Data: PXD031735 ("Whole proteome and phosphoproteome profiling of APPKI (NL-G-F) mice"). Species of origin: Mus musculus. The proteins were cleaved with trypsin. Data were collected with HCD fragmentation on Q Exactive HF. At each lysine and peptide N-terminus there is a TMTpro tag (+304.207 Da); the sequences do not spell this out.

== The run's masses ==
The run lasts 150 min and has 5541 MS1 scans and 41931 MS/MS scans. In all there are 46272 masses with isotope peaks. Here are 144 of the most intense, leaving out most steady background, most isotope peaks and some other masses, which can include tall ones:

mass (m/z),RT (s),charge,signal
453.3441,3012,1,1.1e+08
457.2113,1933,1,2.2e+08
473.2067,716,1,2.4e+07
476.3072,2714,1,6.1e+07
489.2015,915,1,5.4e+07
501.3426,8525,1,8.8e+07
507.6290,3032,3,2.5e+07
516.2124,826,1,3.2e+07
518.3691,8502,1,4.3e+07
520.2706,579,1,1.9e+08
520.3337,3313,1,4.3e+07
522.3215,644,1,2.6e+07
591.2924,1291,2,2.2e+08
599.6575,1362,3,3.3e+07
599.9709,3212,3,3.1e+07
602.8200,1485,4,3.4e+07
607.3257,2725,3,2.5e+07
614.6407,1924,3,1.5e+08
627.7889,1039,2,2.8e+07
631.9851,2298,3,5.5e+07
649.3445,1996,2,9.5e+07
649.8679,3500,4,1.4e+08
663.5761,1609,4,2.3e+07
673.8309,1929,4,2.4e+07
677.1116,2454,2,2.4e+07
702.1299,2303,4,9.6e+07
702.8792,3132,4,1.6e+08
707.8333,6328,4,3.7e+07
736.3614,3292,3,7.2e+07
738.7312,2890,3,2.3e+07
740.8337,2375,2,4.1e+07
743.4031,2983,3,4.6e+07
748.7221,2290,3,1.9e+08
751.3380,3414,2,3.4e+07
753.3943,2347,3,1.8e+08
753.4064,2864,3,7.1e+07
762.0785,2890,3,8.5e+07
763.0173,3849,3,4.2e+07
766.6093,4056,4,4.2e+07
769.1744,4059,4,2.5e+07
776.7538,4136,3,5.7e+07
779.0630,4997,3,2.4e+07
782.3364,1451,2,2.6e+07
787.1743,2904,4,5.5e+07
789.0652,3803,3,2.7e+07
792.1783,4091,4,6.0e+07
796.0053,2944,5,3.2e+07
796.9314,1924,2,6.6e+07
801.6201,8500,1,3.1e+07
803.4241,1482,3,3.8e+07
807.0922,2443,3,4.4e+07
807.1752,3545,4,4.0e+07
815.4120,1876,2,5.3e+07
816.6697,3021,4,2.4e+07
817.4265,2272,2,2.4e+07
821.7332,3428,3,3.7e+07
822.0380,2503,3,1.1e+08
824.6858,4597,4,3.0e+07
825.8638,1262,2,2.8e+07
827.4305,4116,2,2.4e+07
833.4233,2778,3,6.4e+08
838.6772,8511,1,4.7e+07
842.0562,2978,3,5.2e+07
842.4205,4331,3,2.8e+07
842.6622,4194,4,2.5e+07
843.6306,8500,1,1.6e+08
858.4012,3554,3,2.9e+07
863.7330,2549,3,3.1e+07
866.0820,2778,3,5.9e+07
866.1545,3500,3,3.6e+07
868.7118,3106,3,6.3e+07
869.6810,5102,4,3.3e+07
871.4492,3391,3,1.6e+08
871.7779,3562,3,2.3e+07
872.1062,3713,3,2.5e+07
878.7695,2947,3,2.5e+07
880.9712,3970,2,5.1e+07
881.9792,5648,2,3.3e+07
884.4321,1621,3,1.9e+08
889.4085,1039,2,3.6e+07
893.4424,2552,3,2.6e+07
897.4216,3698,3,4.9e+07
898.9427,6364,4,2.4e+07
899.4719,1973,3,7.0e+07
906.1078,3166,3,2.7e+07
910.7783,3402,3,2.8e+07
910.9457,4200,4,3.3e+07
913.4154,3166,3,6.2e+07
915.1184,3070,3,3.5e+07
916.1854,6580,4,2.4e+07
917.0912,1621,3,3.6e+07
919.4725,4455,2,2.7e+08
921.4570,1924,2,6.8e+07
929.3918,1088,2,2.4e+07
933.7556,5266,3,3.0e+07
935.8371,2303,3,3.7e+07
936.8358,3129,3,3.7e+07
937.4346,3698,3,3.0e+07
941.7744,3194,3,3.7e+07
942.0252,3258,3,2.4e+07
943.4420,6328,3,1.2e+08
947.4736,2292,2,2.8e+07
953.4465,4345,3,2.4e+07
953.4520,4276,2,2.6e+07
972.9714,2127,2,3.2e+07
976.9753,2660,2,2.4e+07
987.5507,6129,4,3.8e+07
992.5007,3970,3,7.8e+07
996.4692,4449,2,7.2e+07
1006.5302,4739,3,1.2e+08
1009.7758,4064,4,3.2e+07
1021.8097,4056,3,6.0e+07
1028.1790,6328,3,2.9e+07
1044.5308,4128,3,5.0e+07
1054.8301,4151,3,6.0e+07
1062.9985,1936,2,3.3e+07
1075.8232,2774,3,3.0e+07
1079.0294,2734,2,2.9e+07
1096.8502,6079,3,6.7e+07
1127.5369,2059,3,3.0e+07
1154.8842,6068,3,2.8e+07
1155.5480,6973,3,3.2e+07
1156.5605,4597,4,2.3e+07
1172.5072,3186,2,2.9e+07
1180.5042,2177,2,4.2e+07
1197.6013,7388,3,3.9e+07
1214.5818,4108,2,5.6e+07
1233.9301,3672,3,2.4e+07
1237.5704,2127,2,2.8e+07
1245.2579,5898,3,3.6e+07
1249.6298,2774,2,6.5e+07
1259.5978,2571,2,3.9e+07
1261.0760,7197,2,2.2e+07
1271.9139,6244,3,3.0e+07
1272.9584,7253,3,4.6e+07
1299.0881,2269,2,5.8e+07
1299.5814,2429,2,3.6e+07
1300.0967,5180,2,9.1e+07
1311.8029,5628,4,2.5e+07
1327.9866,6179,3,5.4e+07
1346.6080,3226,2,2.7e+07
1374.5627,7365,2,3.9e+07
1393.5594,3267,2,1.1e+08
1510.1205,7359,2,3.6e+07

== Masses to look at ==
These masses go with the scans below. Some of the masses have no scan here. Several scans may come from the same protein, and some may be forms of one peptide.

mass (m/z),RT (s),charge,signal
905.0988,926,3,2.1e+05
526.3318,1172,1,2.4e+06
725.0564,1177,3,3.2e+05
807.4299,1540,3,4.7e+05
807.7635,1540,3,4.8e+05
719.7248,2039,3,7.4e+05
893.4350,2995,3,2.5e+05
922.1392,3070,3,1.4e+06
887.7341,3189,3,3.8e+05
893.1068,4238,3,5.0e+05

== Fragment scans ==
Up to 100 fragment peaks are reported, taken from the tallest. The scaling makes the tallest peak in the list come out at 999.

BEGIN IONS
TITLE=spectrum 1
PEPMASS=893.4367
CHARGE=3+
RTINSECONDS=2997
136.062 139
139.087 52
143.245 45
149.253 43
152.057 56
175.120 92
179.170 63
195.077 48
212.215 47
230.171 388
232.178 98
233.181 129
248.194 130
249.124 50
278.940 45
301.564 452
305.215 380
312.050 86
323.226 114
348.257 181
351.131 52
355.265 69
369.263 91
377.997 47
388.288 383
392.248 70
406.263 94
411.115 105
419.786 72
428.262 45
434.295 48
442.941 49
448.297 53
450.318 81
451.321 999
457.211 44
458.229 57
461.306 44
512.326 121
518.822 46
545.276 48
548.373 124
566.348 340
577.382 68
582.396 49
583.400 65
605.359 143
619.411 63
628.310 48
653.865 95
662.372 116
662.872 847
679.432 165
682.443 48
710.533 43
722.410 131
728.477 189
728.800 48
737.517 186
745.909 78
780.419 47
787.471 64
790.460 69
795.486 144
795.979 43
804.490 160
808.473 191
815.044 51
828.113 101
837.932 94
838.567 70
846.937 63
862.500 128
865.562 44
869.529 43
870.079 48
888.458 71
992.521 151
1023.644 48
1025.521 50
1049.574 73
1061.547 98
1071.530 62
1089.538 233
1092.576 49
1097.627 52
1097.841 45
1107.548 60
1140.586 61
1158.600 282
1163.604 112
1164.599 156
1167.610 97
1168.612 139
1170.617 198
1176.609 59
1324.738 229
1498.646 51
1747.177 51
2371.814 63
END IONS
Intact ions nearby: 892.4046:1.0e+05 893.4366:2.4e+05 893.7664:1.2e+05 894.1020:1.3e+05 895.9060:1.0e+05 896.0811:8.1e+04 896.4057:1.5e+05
Candidate: KTGQGEDPS[Phospho]S[Phospho]DELDK - almost certain
Assignments: 305.215 -> tag ion, 369.263 -> b1++, 419.786 -> b2++, 434.295 -> y1-NH3+, 448.297 -> b3++, 451.321 -> y1+, 512.326 -> b4++, 566.348 -> y2+, 605.359 -> b6++, 653.865 -> b7-H2O++, 662.872 -> b7++, 679.432 -> y3+, 737.517 -> b1+, 745.909 -> b9-H3PO4++, 790.460 -> y4-H2O+, 808.473 -> y4+, 838.567 -> b2+, 992.521 -> y6-H3PO4+, 1023.644 -> b4+, 1324.738 -> b7+

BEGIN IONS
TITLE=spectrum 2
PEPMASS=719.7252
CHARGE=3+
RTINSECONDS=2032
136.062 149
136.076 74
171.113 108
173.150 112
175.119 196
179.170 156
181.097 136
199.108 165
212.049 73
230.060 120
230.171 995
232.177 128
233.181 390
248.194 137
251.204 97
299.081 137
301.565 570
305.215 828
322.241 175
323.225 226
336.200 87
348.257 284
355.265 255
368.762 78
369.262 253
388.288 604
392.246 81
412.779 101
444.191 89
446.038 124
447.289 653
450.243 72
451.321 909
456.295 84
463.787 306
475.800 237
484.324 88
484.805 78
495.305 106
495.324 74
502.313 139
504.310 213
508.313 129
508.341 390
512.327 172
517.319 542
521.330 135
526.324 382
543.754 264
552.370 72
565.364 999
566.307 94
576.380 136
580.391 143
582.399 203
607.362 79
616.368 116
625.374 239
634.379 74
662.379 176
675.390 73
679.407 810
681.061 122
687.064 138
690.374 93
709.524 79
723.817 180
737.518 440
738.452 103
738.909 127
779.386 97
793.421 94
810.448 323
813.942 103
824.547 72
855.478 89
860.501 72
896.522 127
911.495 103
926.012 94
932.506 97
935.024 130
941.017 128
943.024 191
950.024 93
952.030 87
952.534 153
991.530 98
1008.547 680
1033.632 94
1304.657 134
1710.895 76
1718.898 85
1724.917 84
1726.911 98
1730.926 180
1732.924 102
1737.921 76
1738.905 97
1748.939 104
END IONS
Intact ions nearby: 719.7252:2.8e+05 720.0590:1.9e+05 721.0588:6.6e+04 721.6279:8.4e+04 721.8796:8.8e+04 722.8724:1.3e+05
Candidate: KSSGT[Phospho]PTMNGGK - more likely than not; alternatively KSS[Phospho]GTPTMNGGK - less likely
Assignments for the leading candidate: 305.215 -> tag ion, 369.262 -> b1++, 412.779 -> b2++, 444.191 -> int PTMN, 447.289 -> b3-H2O++, 451.321 -> y1+, 456.295 -> b3++, 475.800 -> b4-H2O++, 484.805 -> b4++, 508.341 -> y2+, 526.324 -> b5-H3PO4++, 565.364 -> y3+, 566.307 -> b5-H2O++, 625.374 -> b7-H3PO4++, 662.379 -> y4-NH3+, 679.407 -> y4+, 687.064 -> p-H3PO4+++, 709.524 -> a1+, 737.518 -> b1+, 793.421 -> y5-NH3+, 810.448 -> y5+, 824.547 -> b2+, 911.495 -> y6+, 991.530 -> y7-NH3+, 1008.547 -> y7+

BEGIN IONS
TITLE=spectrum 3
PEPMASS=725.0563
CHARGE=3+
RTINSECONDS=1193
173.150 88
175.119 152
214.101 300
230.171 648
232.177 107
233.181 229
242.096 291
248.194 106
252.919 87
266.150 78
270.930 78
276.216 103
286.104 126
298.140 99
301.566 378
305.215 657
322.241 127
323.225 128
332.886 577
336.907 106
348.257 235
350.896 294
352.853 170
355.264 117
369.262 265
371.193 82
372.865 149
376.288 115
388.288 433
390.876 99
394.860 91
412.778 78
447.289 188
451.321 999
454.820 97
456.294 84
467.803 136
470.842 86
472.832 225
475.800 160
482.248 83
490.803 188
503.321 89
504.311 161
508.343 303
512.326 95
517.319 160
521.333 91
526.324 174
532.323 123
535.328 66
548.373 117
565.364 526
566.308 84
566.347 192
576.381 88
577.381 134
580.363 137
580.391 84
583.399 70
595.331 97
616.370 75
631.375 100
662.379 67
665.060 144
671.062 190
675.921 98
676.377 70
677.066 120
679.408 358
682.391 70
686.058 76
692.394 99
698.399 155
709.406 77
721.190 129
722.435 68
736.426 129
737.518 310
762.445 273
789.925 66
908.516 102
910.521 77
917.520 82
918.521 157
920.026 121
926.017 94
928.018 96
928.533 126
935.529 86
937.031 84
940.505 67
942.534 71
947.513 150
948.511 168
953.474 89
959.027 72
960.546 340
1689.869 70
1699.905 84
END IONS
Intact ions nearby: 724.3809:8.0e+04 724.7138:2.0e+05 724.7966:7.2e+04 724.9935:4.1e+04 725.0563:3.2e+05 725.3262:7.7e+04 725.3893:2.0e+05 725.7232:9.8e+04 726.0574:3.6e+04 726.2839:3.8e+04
Candidate: KSS[Phospho]GTPTM[Oxidation]NGGK - highly likely; alternatively KSSGT[Phospho]PTM[Oxidation]NGGK - less likely
Assignments for the leading candidate: 305.215 -> tag ion, 369.262 -> b1++, 412.778 -> b2++, 447.289 -> b3-H3PO4++, 451.321 -> y1+, 475.800 -> b4-H3PO4++, 508.343 -> y2+, 526.324 -> b5-H3PO4++, 565.364 -> y3+, 566.308 -> b5-H2O++, 662.379 -> y4-NH3+, 679.408 -> y4+, 692.394 -> p-H3PO4+++, 737.518 -> b1+, 762.445 -> y5-CH4SO+, 960.546 -> y7-CH4SO+

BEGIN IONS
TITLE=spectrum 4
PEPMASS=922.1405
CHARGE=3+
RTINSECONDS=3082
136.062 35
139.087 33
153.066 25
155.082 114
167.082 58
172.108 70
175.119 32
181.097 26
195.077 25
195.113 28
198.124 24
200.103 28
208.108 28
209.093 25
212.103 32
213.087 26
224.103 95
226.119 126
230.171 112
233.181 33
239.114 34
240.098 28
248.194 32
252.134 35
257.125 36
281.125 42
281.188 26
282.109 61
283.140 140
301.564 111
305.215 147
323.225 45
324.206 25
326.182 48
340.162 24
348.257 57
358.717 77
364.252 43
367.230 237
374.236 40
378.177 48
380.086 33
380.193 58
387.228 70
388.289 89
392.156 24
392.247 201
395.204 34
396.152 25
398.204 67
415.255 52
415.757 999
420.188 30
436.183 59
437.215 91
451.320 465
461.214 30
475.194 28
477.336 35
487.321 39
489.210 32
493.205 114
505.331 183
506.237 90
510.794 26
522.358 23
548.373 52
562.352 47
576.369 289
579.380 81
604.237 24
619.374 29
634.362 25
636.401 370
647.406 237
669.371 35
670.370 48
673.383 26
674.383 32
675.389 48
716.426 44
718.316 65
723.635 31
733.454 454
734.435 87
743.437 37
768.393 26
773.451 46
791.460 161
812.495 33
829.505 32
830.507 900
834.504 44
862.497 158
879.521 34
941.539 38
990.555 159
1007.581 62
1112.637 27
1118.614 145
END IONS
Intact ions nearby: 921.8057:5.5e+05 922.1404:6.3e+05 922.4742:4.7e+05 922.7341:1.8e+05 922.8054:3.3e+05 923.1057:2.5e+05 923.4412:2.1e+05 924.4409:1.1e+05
Candidate: SLAASGAQQPDS[Phospho]PGGPQPPGQK via the M+1 peak - highly likely
Assignments: 155.082 -> int PG, 172.108 -> int AQ-CO, 195.113 -> int PP, 198.124 -> int QP-CO, 200.103 -> int AQ, 212.103 -> int PGG, 213.087 -> int PD, 226.119 -> int QP, 252.134 -> int PPG, 257.125 -> int QQ, 283.140 -> int GPQ, 305.215 -> tag ion, 340.162 -> int GGPQ, 358.717 -> y4-NH3++, 364.252 -> a1+, 367.230 -> y4++, 380.086 -> int PDS[Phospho], 380.193 -> int GPQP, 392.247 -> b1+, 415.757 -> y5++, 437.215 -> int PGGPQ, 451.320 -> y1+, 477.336 -> a2+, 487.321 -> b2-H2O+, 505.331 -> b2+, 548.373 -> a3+, 562.352 -> y2-NH3+, 576.369 -> b3+, 579.380 -> y2+, 619.374 -> y3-NH3+, 636.401 -> y3+, 647.406 -> b4+, 716.426 -> b5-H2O+, 733.454 -> y4+, 734.435 -> b5+, 773.451 -> b6-H2O+, 791.460 -> b6+, 830.507 -> y5+, 834.504 -> a7+, 862.497 -> b7+, 941.539 -> y6-NH3+, 990.555 -> b8+, 1112.637 -> y8+, 1118.614 -> b9+

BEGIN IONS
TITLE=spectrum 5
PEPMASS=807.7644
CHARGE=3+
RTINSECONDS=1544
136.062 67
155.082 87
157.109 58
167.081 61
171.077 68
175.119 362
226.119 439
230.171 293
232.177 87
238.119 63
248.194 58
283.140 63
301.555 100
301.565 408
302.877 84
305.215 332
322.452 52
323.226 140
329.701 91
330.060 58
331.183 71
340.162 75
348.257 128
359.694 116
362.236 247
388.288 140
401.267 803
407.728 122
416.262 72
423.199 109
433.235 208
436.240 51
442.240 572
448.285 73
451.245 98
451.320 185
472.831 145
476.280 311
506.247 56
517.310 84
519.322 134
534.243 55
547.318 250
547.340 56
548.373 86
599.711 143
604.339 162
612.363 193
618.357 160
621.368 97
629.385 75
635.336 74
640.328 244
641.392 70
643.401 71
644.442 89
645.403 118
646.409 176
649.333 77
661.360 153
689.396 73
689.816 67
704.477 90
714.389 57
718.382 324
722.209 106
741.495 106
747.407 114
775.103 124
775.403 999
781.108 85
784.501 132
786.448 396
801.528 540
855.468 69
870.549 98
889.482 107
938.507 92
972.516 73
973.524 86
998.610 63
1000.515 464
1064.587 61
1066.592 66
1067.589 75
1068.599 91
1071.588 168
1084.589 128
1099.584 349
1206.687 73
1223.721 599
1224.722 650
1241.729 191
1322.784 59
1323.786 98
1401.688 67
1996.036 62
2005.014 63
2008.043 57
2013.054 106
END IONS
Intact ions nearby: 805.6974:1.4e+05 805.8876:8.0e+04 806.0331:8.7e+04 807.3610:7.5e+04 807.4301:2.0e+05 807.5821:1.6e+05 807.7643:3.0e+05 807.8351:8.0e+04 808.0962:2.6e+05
Candidate: GNAGGGGPQVPQQS[Phospho]PPKR via the M+1 peak - almost certain
Assignments: 157.109 -> y1-H2O+, 175.119 -> y1+, 283.140 -> int GPQ, 305.215 -> tag ion, 340.162 -> int GGPQ, 362.236 -> b1+, 401.267 -> y4++, 448.285 -> a2+, 476.280 -> b2+, 519.322 -> a3+, 547.318 -> b3+, 604.339 -> b4+, 612.363 -> y8-H3PO4++, 661.360 -> b5+, 704.477 -> y3+, 718.382 -> b6+, 747.407 -> a7+, 775.403 -> b7+, 784.501 -> y4-NH3+, 801.528 -> y4+, 870.549 -> y5-H3PO4+, 972.516 -> a9+, 973.524 -> a9+ iso1, 998.610 -> y6-H3PO4+, 1000.515 -> b9+, 1071.588 -> a10+, 1099.584 -> b10+, 1223.721 -> y8-H3PO4+, 1224.722 -> y8-H3PO4+ iso1, 1322.784 -> y9-H3PO4+, 1323.786 -> y9-H3PO4+ iso1

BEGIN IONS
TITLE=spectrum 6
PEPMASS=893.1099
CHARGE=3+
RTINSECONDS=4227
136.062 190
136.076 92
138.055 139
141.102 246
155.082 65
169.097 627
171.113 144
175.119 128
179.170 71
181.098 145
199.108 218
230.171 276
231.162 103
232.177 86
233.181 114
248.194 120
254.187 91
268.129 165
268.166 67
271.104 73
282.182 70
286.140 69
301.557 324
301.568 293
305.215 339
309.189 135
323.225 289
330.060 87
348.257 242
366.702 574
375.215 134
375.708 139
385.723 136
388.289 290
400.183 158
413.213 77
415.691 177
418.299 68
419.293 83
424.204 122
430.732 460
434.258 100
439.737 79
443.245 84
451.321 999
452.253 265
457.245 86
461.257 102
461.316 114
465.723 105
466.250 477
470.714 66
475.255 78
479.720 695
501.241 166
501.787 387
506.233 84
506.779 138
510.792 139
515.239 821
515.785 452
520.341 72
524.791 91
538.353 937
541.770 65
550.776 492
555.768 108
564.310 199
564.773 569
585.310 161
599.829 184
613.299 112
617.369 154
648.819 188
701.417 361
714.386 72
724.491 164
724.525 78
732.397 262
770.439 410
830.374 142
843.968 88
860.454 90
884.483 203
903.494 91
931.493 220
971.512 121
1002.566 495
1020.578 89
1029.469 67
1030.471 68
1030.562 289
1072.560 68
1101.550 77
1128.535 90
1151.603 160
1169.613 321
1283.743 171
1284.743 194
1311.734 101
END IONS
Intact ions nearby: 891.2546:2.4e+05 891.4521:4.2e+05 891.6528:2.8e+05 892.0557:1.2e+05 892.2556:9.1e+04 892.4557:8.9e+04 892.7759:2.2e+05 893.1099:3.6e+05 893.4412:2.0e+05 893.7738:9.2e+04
Candidate: RSS[Phospho]DQAVPAIPTSNS[Phospho]YSK via the M+1 peak - about even; alternatively RS[Phospho]SDQAVPAIPTSNS[Phospho]YSK via the M+1 peak - about even
Assignments for the leading candidate: 136.076 -> imm(Y), 141.102 -> int PA-CO, 169.097 -> int PA, 171.113 -> int AV, 181.098 -> int PT-H2O, 199.108 -> int PT, 231.162 -> b1++, 268.129 -> int PTS-H2O, 268.166 -> int AVP, 282.182 -> int PAI, 286.140 -> int PTS, 305.215 -> tag ion, 309.189 -> b3-H3PO4++, 366.702 -> b4-H3PO4++, 385.723 -> y4-H3PO4++, 400.183 -> int PTSN, 415.691 -> b4++, 430.732 -> b5-H3PO4++, 451.321 -> y1+, 461.316 -> b1+, 466.250 -> b6-H3PO4++, 470.714 -> b5-H2O++, 479.720 -> b5++, 506.233 -> b6-H2O++, 515.239 -> b6++, 515.785 -> b7-H3PO4++, 520.341 -> y2-H2O+, 538.353 -> y2+, 555.768 -> b7-H2O++, 564.310 -> b8-H3PO4++, 564.773 -> b7++, 585.310 -> y8-H3PO4++, 599.829 -> b9-H3PO4++, 613.299 -> b8++, 617.369 -> b3-H3PO4+, 648.819 -> b9++, 701.417 -> y3+, 732.397 -> b4-H3PO4+, 770.439 -> y4-H3PO4+, 830.374 -> b4+, 860.454 -> b5-H3PO4+, 884.483 -> y5-H3PO4+, 931.493 -> b6-H3PO4+, 971.512 -> y6-H3PO4+, 1029.469 -> b6+, 1030.471 -> b6+ iso1, 1030.562 -> b7-H3PO4+, 1072.560 -> y7-H3PO4+, 1128.535 -> b7+, 1169.613 -> y8-H3PO4+, 1311.734 -> b10-H3PO4+

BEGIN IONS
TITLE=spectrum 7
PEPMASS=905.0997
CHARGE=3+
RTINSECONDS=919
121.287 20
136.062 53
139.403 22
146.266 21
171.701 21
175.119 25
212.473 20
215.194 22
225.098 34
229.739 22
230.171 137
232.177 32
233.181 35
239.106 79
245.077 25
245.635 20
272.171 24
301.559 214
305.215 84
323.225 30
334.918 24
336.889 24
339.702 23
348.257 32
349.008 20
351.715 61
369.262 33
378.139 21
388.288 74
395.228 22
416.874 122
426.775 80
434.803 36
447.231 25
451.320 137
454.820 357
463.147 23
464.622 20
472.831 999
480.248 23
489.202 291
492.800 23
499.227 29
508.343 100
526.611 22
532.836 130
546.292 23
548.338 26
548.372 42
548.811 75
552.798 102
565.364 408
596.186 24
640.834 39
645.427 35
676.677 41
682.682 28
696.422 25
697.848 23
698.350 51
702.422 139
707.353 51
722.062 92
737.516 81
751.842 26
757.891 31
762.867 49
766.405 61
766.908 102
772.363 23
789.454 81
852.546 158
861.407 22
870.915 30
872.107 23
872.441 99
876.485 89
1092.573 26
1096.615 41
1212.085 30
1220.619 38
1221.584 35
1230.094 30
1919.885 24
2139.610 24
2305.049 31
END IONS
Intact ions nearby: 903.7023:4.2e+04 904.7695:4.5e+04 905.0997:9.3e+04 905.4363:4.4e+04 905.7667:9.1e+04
Candidate: KDEDS[Phospho]DDESQSSHGGK - almost certain
Assignments: 305.215 -> tag ion, 351.715 -> y4++, 369.262 -> b1++, 395.228 -> y5++, 426.775 -> b2++, 451.320 -> y1+, 508.343 -> y2+, 546.292 -> y8++, 548.338 -> y3-NH3+, 548.811 -> b4++, 565.364 -> y3+, 640.834 -> b6-H3PO4++, 698.350 -> b7-H3PO4++, 702.422 -> y4+, 737.516 -> b1+, 762.867 -> b8-H3PO4++, 789.454 -> y5+, 852.546 -> b2+, 872.441 -> p-H3PO4+++, 876.485 -> y6+, 1096.615 -> b4+, 1220.619 -> y9+

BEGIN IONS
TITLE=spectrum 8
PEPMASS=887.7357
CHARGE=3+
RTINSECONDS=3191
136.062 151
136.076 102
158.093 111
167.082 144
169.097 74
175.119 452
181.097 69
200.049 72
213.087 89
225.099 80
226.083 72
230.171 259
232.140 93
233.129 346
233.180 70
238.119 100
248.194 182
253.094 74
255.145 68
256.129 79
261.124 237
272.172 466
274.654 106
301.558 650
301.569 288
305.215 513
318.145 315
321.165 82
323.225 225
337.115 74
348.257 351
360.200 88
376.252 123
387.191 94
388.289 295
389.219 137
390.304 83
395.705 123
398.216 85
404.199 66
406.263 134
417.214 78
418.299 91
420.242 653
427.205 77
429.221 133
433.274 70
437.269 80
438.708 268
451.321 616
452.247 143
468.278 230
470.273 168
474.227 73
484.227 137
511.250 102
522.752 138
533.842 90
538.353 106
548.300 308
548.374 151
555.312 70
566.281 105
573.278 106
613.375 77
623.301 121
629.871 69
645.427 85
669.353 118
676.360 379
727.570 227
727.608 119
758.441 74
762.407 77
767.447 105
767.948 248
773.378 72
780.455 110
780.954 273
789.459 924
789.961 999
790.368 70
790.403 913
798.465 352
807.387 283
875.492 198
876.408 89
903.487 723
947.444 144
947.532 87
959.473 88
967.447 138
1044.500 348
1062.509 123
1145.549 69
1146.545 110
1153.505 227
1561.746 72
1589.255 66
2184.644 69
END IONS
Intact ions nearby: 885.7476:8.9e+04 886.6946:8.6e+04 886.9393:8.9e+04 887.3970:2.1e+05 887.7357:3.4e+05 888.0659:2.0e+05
Candidate: DQQNLPYGVT[Phospho]PASPSGHS[Phospho]QGR via the M+1 peak - more likely than not; alternatively DQQNLPY[Phospho]GVTPASPSGHS[Phospho]QGR via the M+1 peak - less likely
Assignments for the leading candidate: 136.076 -> imm(Y), 158.093 -> y1-NH3+, 175.119 -> y1+, 232.140 -> y2+, 238.119 -> int PAS-H2O, 256.129 -> int PAS, 305.215 -> tag ion, 318.145 -> int PYG, 360.200 -> y3+, 404.199 -> y8-H3PO4++, 417.214 -> int PYGV, 420.242 -> b1+, 429.221 -> y4-H3PO4+, 548.300 -> b2+, 566.281 -> y5-H3PO4+, 623.301 -> y6-H3PO4+, 676.360 -> b3+, 762.407 -> a4+, 773.378 -> b4-NH3+, 790.403 -> b4+, 807.387 -> y8-H3PO4+, 875.492 -> a5+, 903.487 -> b5+, 1062.509 -> y11-H3PO4+

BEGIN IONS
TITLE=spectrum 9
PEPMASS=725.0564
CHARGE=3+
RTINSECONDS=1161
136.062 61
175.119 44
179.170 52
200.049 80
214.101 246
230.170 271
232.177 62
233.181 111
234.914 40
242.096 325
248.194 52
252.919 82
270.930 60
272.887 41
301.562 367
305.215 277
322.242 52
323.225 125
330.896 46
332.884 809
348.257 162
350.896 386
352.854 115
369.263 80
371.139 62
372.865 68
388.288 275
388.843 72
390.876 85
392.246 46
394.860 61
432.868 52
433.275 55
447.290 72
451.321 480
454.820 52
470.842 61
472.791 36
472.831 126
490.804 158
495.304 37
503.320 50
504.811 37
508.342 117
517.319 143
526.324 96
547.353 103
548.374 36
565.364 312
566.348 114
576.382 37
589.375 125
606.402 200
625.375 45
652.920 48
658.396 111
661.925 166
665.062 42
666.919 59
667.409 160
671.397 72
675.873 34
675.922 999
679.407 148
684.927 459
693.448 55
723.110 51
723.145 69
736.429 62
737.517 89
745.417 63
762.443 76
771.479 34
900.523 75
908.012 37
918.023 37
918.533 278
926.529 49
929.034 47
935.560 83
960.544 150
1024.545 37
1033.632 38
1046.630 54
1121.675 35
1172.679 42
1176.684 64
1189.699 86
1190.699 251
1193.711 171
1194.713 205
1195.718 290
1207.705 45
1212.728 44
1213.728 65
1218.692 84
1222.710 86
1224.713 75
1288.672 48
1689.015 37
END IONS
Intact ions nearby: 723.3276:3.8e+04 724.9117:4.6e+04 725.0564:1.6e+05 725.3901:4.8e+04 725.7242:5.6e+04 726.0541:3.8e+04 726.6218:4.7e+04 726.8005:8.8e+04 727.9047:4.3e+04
Same precursor as scan 3. The peaks in common include scan 3's b1+, b1++, y1+, y2+, y3+ and y4+.
Candidate: KSS[Phospho]GTPTM[Oxidation]NGGK - about even; alternatively KS[Phospho]SGTPTM[Oxidation]NGGK - less likely; alternatively KSSGT[Phospho]PTM[Oxidation]NGGK - less likely
Assignments for the leading candidate: 305.215 -> tag ion, 369.263 -> b1++, 447.290 -> b3-H3PO4++, 451.321 -> y1+, 508.342 -> y2+, 526.324 -> b5-H3PO4++, 547.353 -> y3-H2O+, 565.364 -> y3+, 625.375 -> b7-H3PO4++, 679.407 -> y4+, 737.517 -> b1+, 762.443 -> y5-CH4SO+, 960.544 -> y7-CH4SO+, 1024.545 -> y7+

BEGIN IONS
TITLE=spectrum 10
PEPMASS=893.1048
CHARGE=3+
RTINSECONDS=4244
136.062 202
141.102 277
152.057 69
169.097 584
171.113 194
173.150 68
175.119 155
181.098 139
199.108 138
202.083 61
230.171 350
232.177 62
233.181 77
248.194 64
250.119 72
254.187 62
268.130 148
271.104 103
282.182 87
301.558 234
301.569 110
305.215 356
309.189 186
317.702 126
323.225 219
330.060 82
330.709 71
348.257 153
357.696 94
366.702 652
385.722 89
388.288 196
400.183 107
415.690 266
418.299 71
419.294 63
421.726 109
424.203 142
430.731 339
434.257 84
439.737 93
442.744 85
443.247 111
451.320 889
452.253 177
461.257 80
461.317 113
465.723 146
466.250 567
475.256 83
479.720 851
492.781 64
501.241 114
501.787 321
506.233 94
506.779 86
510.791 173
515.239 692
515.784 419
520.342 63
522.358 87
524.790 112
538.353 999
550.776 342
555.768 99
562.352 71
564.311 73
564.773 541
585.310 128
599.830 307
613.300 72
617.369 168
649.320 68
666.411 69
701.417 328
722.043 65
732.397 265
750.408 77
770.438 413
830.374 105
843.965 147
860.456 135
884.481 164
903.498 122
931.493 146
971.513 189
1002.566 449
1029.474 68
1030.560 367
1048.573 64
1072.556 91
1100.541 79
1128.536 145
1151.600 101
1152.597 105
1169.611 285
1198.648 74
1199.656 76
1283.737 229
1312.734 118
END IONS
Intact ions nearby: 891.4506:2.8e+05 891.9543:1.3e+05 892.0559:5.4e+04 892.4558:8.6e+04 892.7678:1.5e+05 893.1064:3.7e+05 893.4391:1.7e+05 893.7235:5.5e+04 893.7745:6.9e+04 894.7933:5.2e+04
Candidate: RSS[Phospho]DQAVPAIPTSNS[Phospho]YSK via the M+1 peak - about even; alternatively RS[Phospho]SDQAVPAIPTSNS[Phospho]YSK via the M+1 peak - about even
Assignments for the leading candidate: 141.102 -> int PA-CO, 169.097 -> int PA, 171.113 -> int AV, 181.098 -> int PT-H2O, 199.108 -> int PT, 202.083 -> int SN, 282.182 -> int PAI, 305.215 -> tag ion, 309.189 -> b3-H3PO4++, 366.702 -> b4-H3PO4++, 385.722 -> y4-H3PO4++, 400.183 -> int PTSN, 415.690 -> b4++, 430.731 -> b5-H3PO4++, 442.744 -> y5-H3PO4++, 443.247 -> y5-H3PO4++ iso1, 451.320 -> y1+, 461.317 -> b1+, 466.250 -> b6-H3PO4++, 479.720 -> b5++, 506.233 -> b6-H2O++, 515.239 -> b6++, 515.784 -> b7-H3PO4++, 520.342 -> y2-H2O+, 538.353 -> y2+, 555.768 -> b7-H2O++, 564.311 -> b8-H3PO4++, 564.773 -> b7++, 585.310 -> y8-H3PO4++, 599.830 -> b9-H3PO4++, 613.300 -> b8++, 617.369 -> b3-H3PO4+, 701.417 -> y3+, 732.397 -> b4-H3PO4+, 770.438 -> y4-H3PO4+, 830.374 -> b4+, 860.456 -> b5-H3PO4+, 884.481 -> y5-H3PO4+, 931.493 -> b6-H3PO4+, 971.513 -> y6-H3PO4+, 1029.474 -> b6+, 1030.560 -> b7-H3PO4+, 1072.556 -> y7-H3PO4+, 1100.541 -> a7+, 1128.536 -> b7+, 1169.611 -> y8-H3PO4+, 1198.648 -> b9-H3PO4+, 1199.656 -> b9-H3PO4+ iso1

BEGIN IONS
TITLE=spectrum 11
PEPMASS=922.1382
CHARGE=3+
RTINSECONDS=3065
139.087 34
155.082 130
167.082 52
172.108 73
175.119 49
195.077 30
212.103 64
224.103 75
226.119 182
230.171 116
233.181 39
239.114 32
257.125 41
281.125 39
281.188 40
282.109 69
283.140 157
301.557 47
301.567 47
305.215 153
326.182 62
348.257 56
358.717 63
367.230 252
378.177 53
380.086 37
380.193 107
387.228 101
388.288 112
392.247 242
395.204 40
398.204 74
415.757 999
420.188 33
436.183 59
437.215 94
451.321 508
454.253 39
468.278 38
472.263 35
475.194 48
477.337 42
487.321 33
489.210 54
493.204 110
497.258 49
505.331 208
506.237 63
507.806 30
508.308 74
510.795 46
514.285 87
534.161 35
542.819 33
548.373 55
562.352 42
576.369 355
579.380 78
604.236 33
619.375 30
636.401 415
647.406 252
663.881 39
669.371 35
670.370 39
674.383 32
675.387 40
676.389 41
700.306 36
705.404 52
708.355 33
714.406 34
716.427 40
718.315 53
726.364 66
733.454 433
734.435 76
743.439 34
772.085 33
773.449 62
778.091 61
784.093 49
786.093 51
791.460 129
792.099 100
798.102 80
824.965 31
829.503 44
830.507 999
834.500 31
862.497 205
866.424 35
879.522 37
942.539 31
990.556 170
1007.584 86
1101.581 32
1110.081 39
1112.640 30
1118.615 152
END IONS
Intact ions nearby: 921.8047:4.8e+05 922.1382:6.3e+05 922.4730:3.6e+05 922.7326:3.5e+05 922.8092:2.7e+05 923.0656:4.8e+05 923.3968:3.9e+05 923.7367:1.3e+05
Candidate: SLAASGAQQPDS[Phospho]PGGPQPPGQK via the M+1 peak - highly likely
Assignments: 155.082 -> int PG, 212.103 -> int PGG, 226.119 -> int QP, 257.125 -> int QQ, 283.140 -> int GPQ, 305.215 -> tag ion, 358.717 -> y4-NH3++, 367.230 -> y4++, 380.086 -> int PDS[Phospho], 380.193 -> int GPQP, 392.247 -> b1+, 415.757 -> y5++, 437.215 -> int PGGPQ, 451.321 -> y1+, 477.337 -> a2+, 487.321 -> b2-H2O+, 505.331 -> b2+, 534.161 -> int PDS[Phospho]PG, 548.373 -> a3+, 562.352 -> y2-NH3+, 576.369 -> b3+, 579.380 -> y2+, 619.375 -> y3-NH3+, 636.401 -> y3+, 647.406 -> b4+, 708.355 -> y11-H2O++, 716.427 -> b5-H2O+, 733.454 -> y4+, 734.435 -> b5+, 773.449 -> b6-H2O+, 791.460 -> b6+, 830.507 -> y5+, 834.500 -> a7+, 862.497 -> b7+, 990.556 -> b8+, 1101.581 -> b9-NH3+, 1112.640 -> y8+, 1118.615 -> b9+

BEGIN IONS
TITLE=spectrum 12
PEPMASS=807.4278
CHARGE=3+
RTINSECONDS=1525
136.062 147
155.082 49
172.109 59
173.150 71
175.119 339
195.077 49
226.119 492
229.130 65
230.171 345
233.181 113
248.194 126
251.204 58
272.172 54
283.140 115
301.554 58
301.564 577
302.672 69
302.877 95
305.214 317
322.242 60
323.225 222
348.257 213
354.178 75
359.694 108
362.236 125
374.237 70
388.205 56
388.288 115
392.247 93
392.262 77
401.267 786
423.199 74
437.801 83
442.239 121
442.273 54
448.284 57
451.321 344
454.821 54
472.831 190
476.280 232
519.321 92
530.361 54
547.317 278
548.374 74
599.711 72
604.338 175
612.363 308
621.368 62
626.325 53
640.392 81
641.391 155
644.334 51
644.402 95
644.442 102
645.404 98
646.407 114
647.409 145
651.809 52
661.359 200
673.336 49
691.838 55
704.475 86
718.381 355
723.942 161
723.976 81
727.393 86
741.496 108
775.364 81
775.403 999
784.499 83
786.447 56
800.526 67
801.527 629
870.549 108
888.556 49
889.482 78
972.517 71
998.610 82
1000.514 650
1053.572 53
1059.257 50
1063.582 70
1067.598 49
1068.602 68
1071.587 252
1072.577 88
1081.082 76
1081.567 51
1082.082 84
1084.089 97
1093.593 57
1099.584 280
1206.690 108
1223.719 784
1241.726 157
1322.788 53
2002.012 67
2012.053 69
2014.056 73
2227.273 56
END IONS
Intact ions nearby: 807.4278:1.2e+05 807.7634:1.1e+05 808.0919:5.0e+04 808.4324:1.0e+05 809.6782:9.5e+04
Candidate: GNAGGGGPQVPQQS[Phospho]PPKR - almost certain
Assignments: 155.082 -> int GP, 175.119 -> y1+, 226.119 -> int PQ, 283.140 -> int GPQ, 305.214 -> tag ion, 354.178 -> int PQQ, 362.236 -> b1+, 401.267 -> y4++, 448.284 -> a2+, 476.280 -> b2+, 519.321 -> a3+, 530.361 -> int PK, 547.317 -> b3+, 604.338 -> b4+, 612.363 -> y8-H3PO4++, 644.334 -> b5-NH3+, 661.359 -> b5+, 704.475 -> y3+, 718.381 -> b6+, 775.403 -> b7+, 784.499 -> y4-NH3+, 801.527 -> y4+, 870.549 -> y5-H3PO4+, 972.517 -> a9+, 998.610 -> y6-H3PO4+, 1000.514 -> b9+, 1071.587 -> a10+, 1081.567 -> b10-H2O+, 1099.584 -> b10+, 1223.719 -> y8-H3PO4+, 1322.788 -> y9-H3PO4+

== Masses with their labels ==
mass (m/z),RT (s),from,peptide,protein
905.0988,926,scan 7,KDEDS[Phospho]DDESQSSHGGK,Ufl1
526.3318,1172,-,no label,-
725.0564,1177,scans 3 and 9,KSS[Phospho]GTPTM[Oxidation]NGGK (site uncertain),Fgf12
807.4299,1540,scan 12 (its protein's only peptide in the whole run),GNAGGGGPQVPQQS[Phospho]PPKR,Fam53c (rests on one peptide)
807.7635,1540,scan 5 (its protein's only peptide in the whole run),GNAGGGGPQVPQQS[Phospho]PPKR via the M+1 peak,Fam53c (rests on one peptide)
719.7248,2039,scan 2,KSSGT[Phospho]PTMNGGK (site uncertain),Fgf12
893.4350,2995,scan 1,KTGQGEDPS[Phospho]S[Phospho]DELDK,Ufl1
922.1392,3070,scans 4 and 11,SLAASGAQQPDS[Phospho]PGGPQPPGQK via the M+1 peak,-
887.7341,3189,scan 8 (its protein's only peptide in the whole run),DQQNLPYGVT[Phospho]PASPSGHS[Phospho]QGR via the M+1 peak (site uncertain),Mark2 (rests on one peptide)
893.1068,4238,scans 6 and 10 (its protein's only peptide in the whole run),RSS[Phospho]DQAVPAIPTSNS[Phospho]YSK via the M+1 peak (site uncertain),Mark2 (rests on one peptide)

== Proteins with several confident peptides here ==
- Scans 1 and 7: 2 peptides of E3 UFM1-protein ligase 1 (Ufl1, Q8CCJ3). These scans cover residues 454-469 and 744-758 of its 793 residues.
- Scans 6, 8 and 10: 2 peptides of Serine/threonine-protein kinase MARK2 (Mark2, Q05512). These scans cover residues 407-424 and 604-624 of its 776 residues.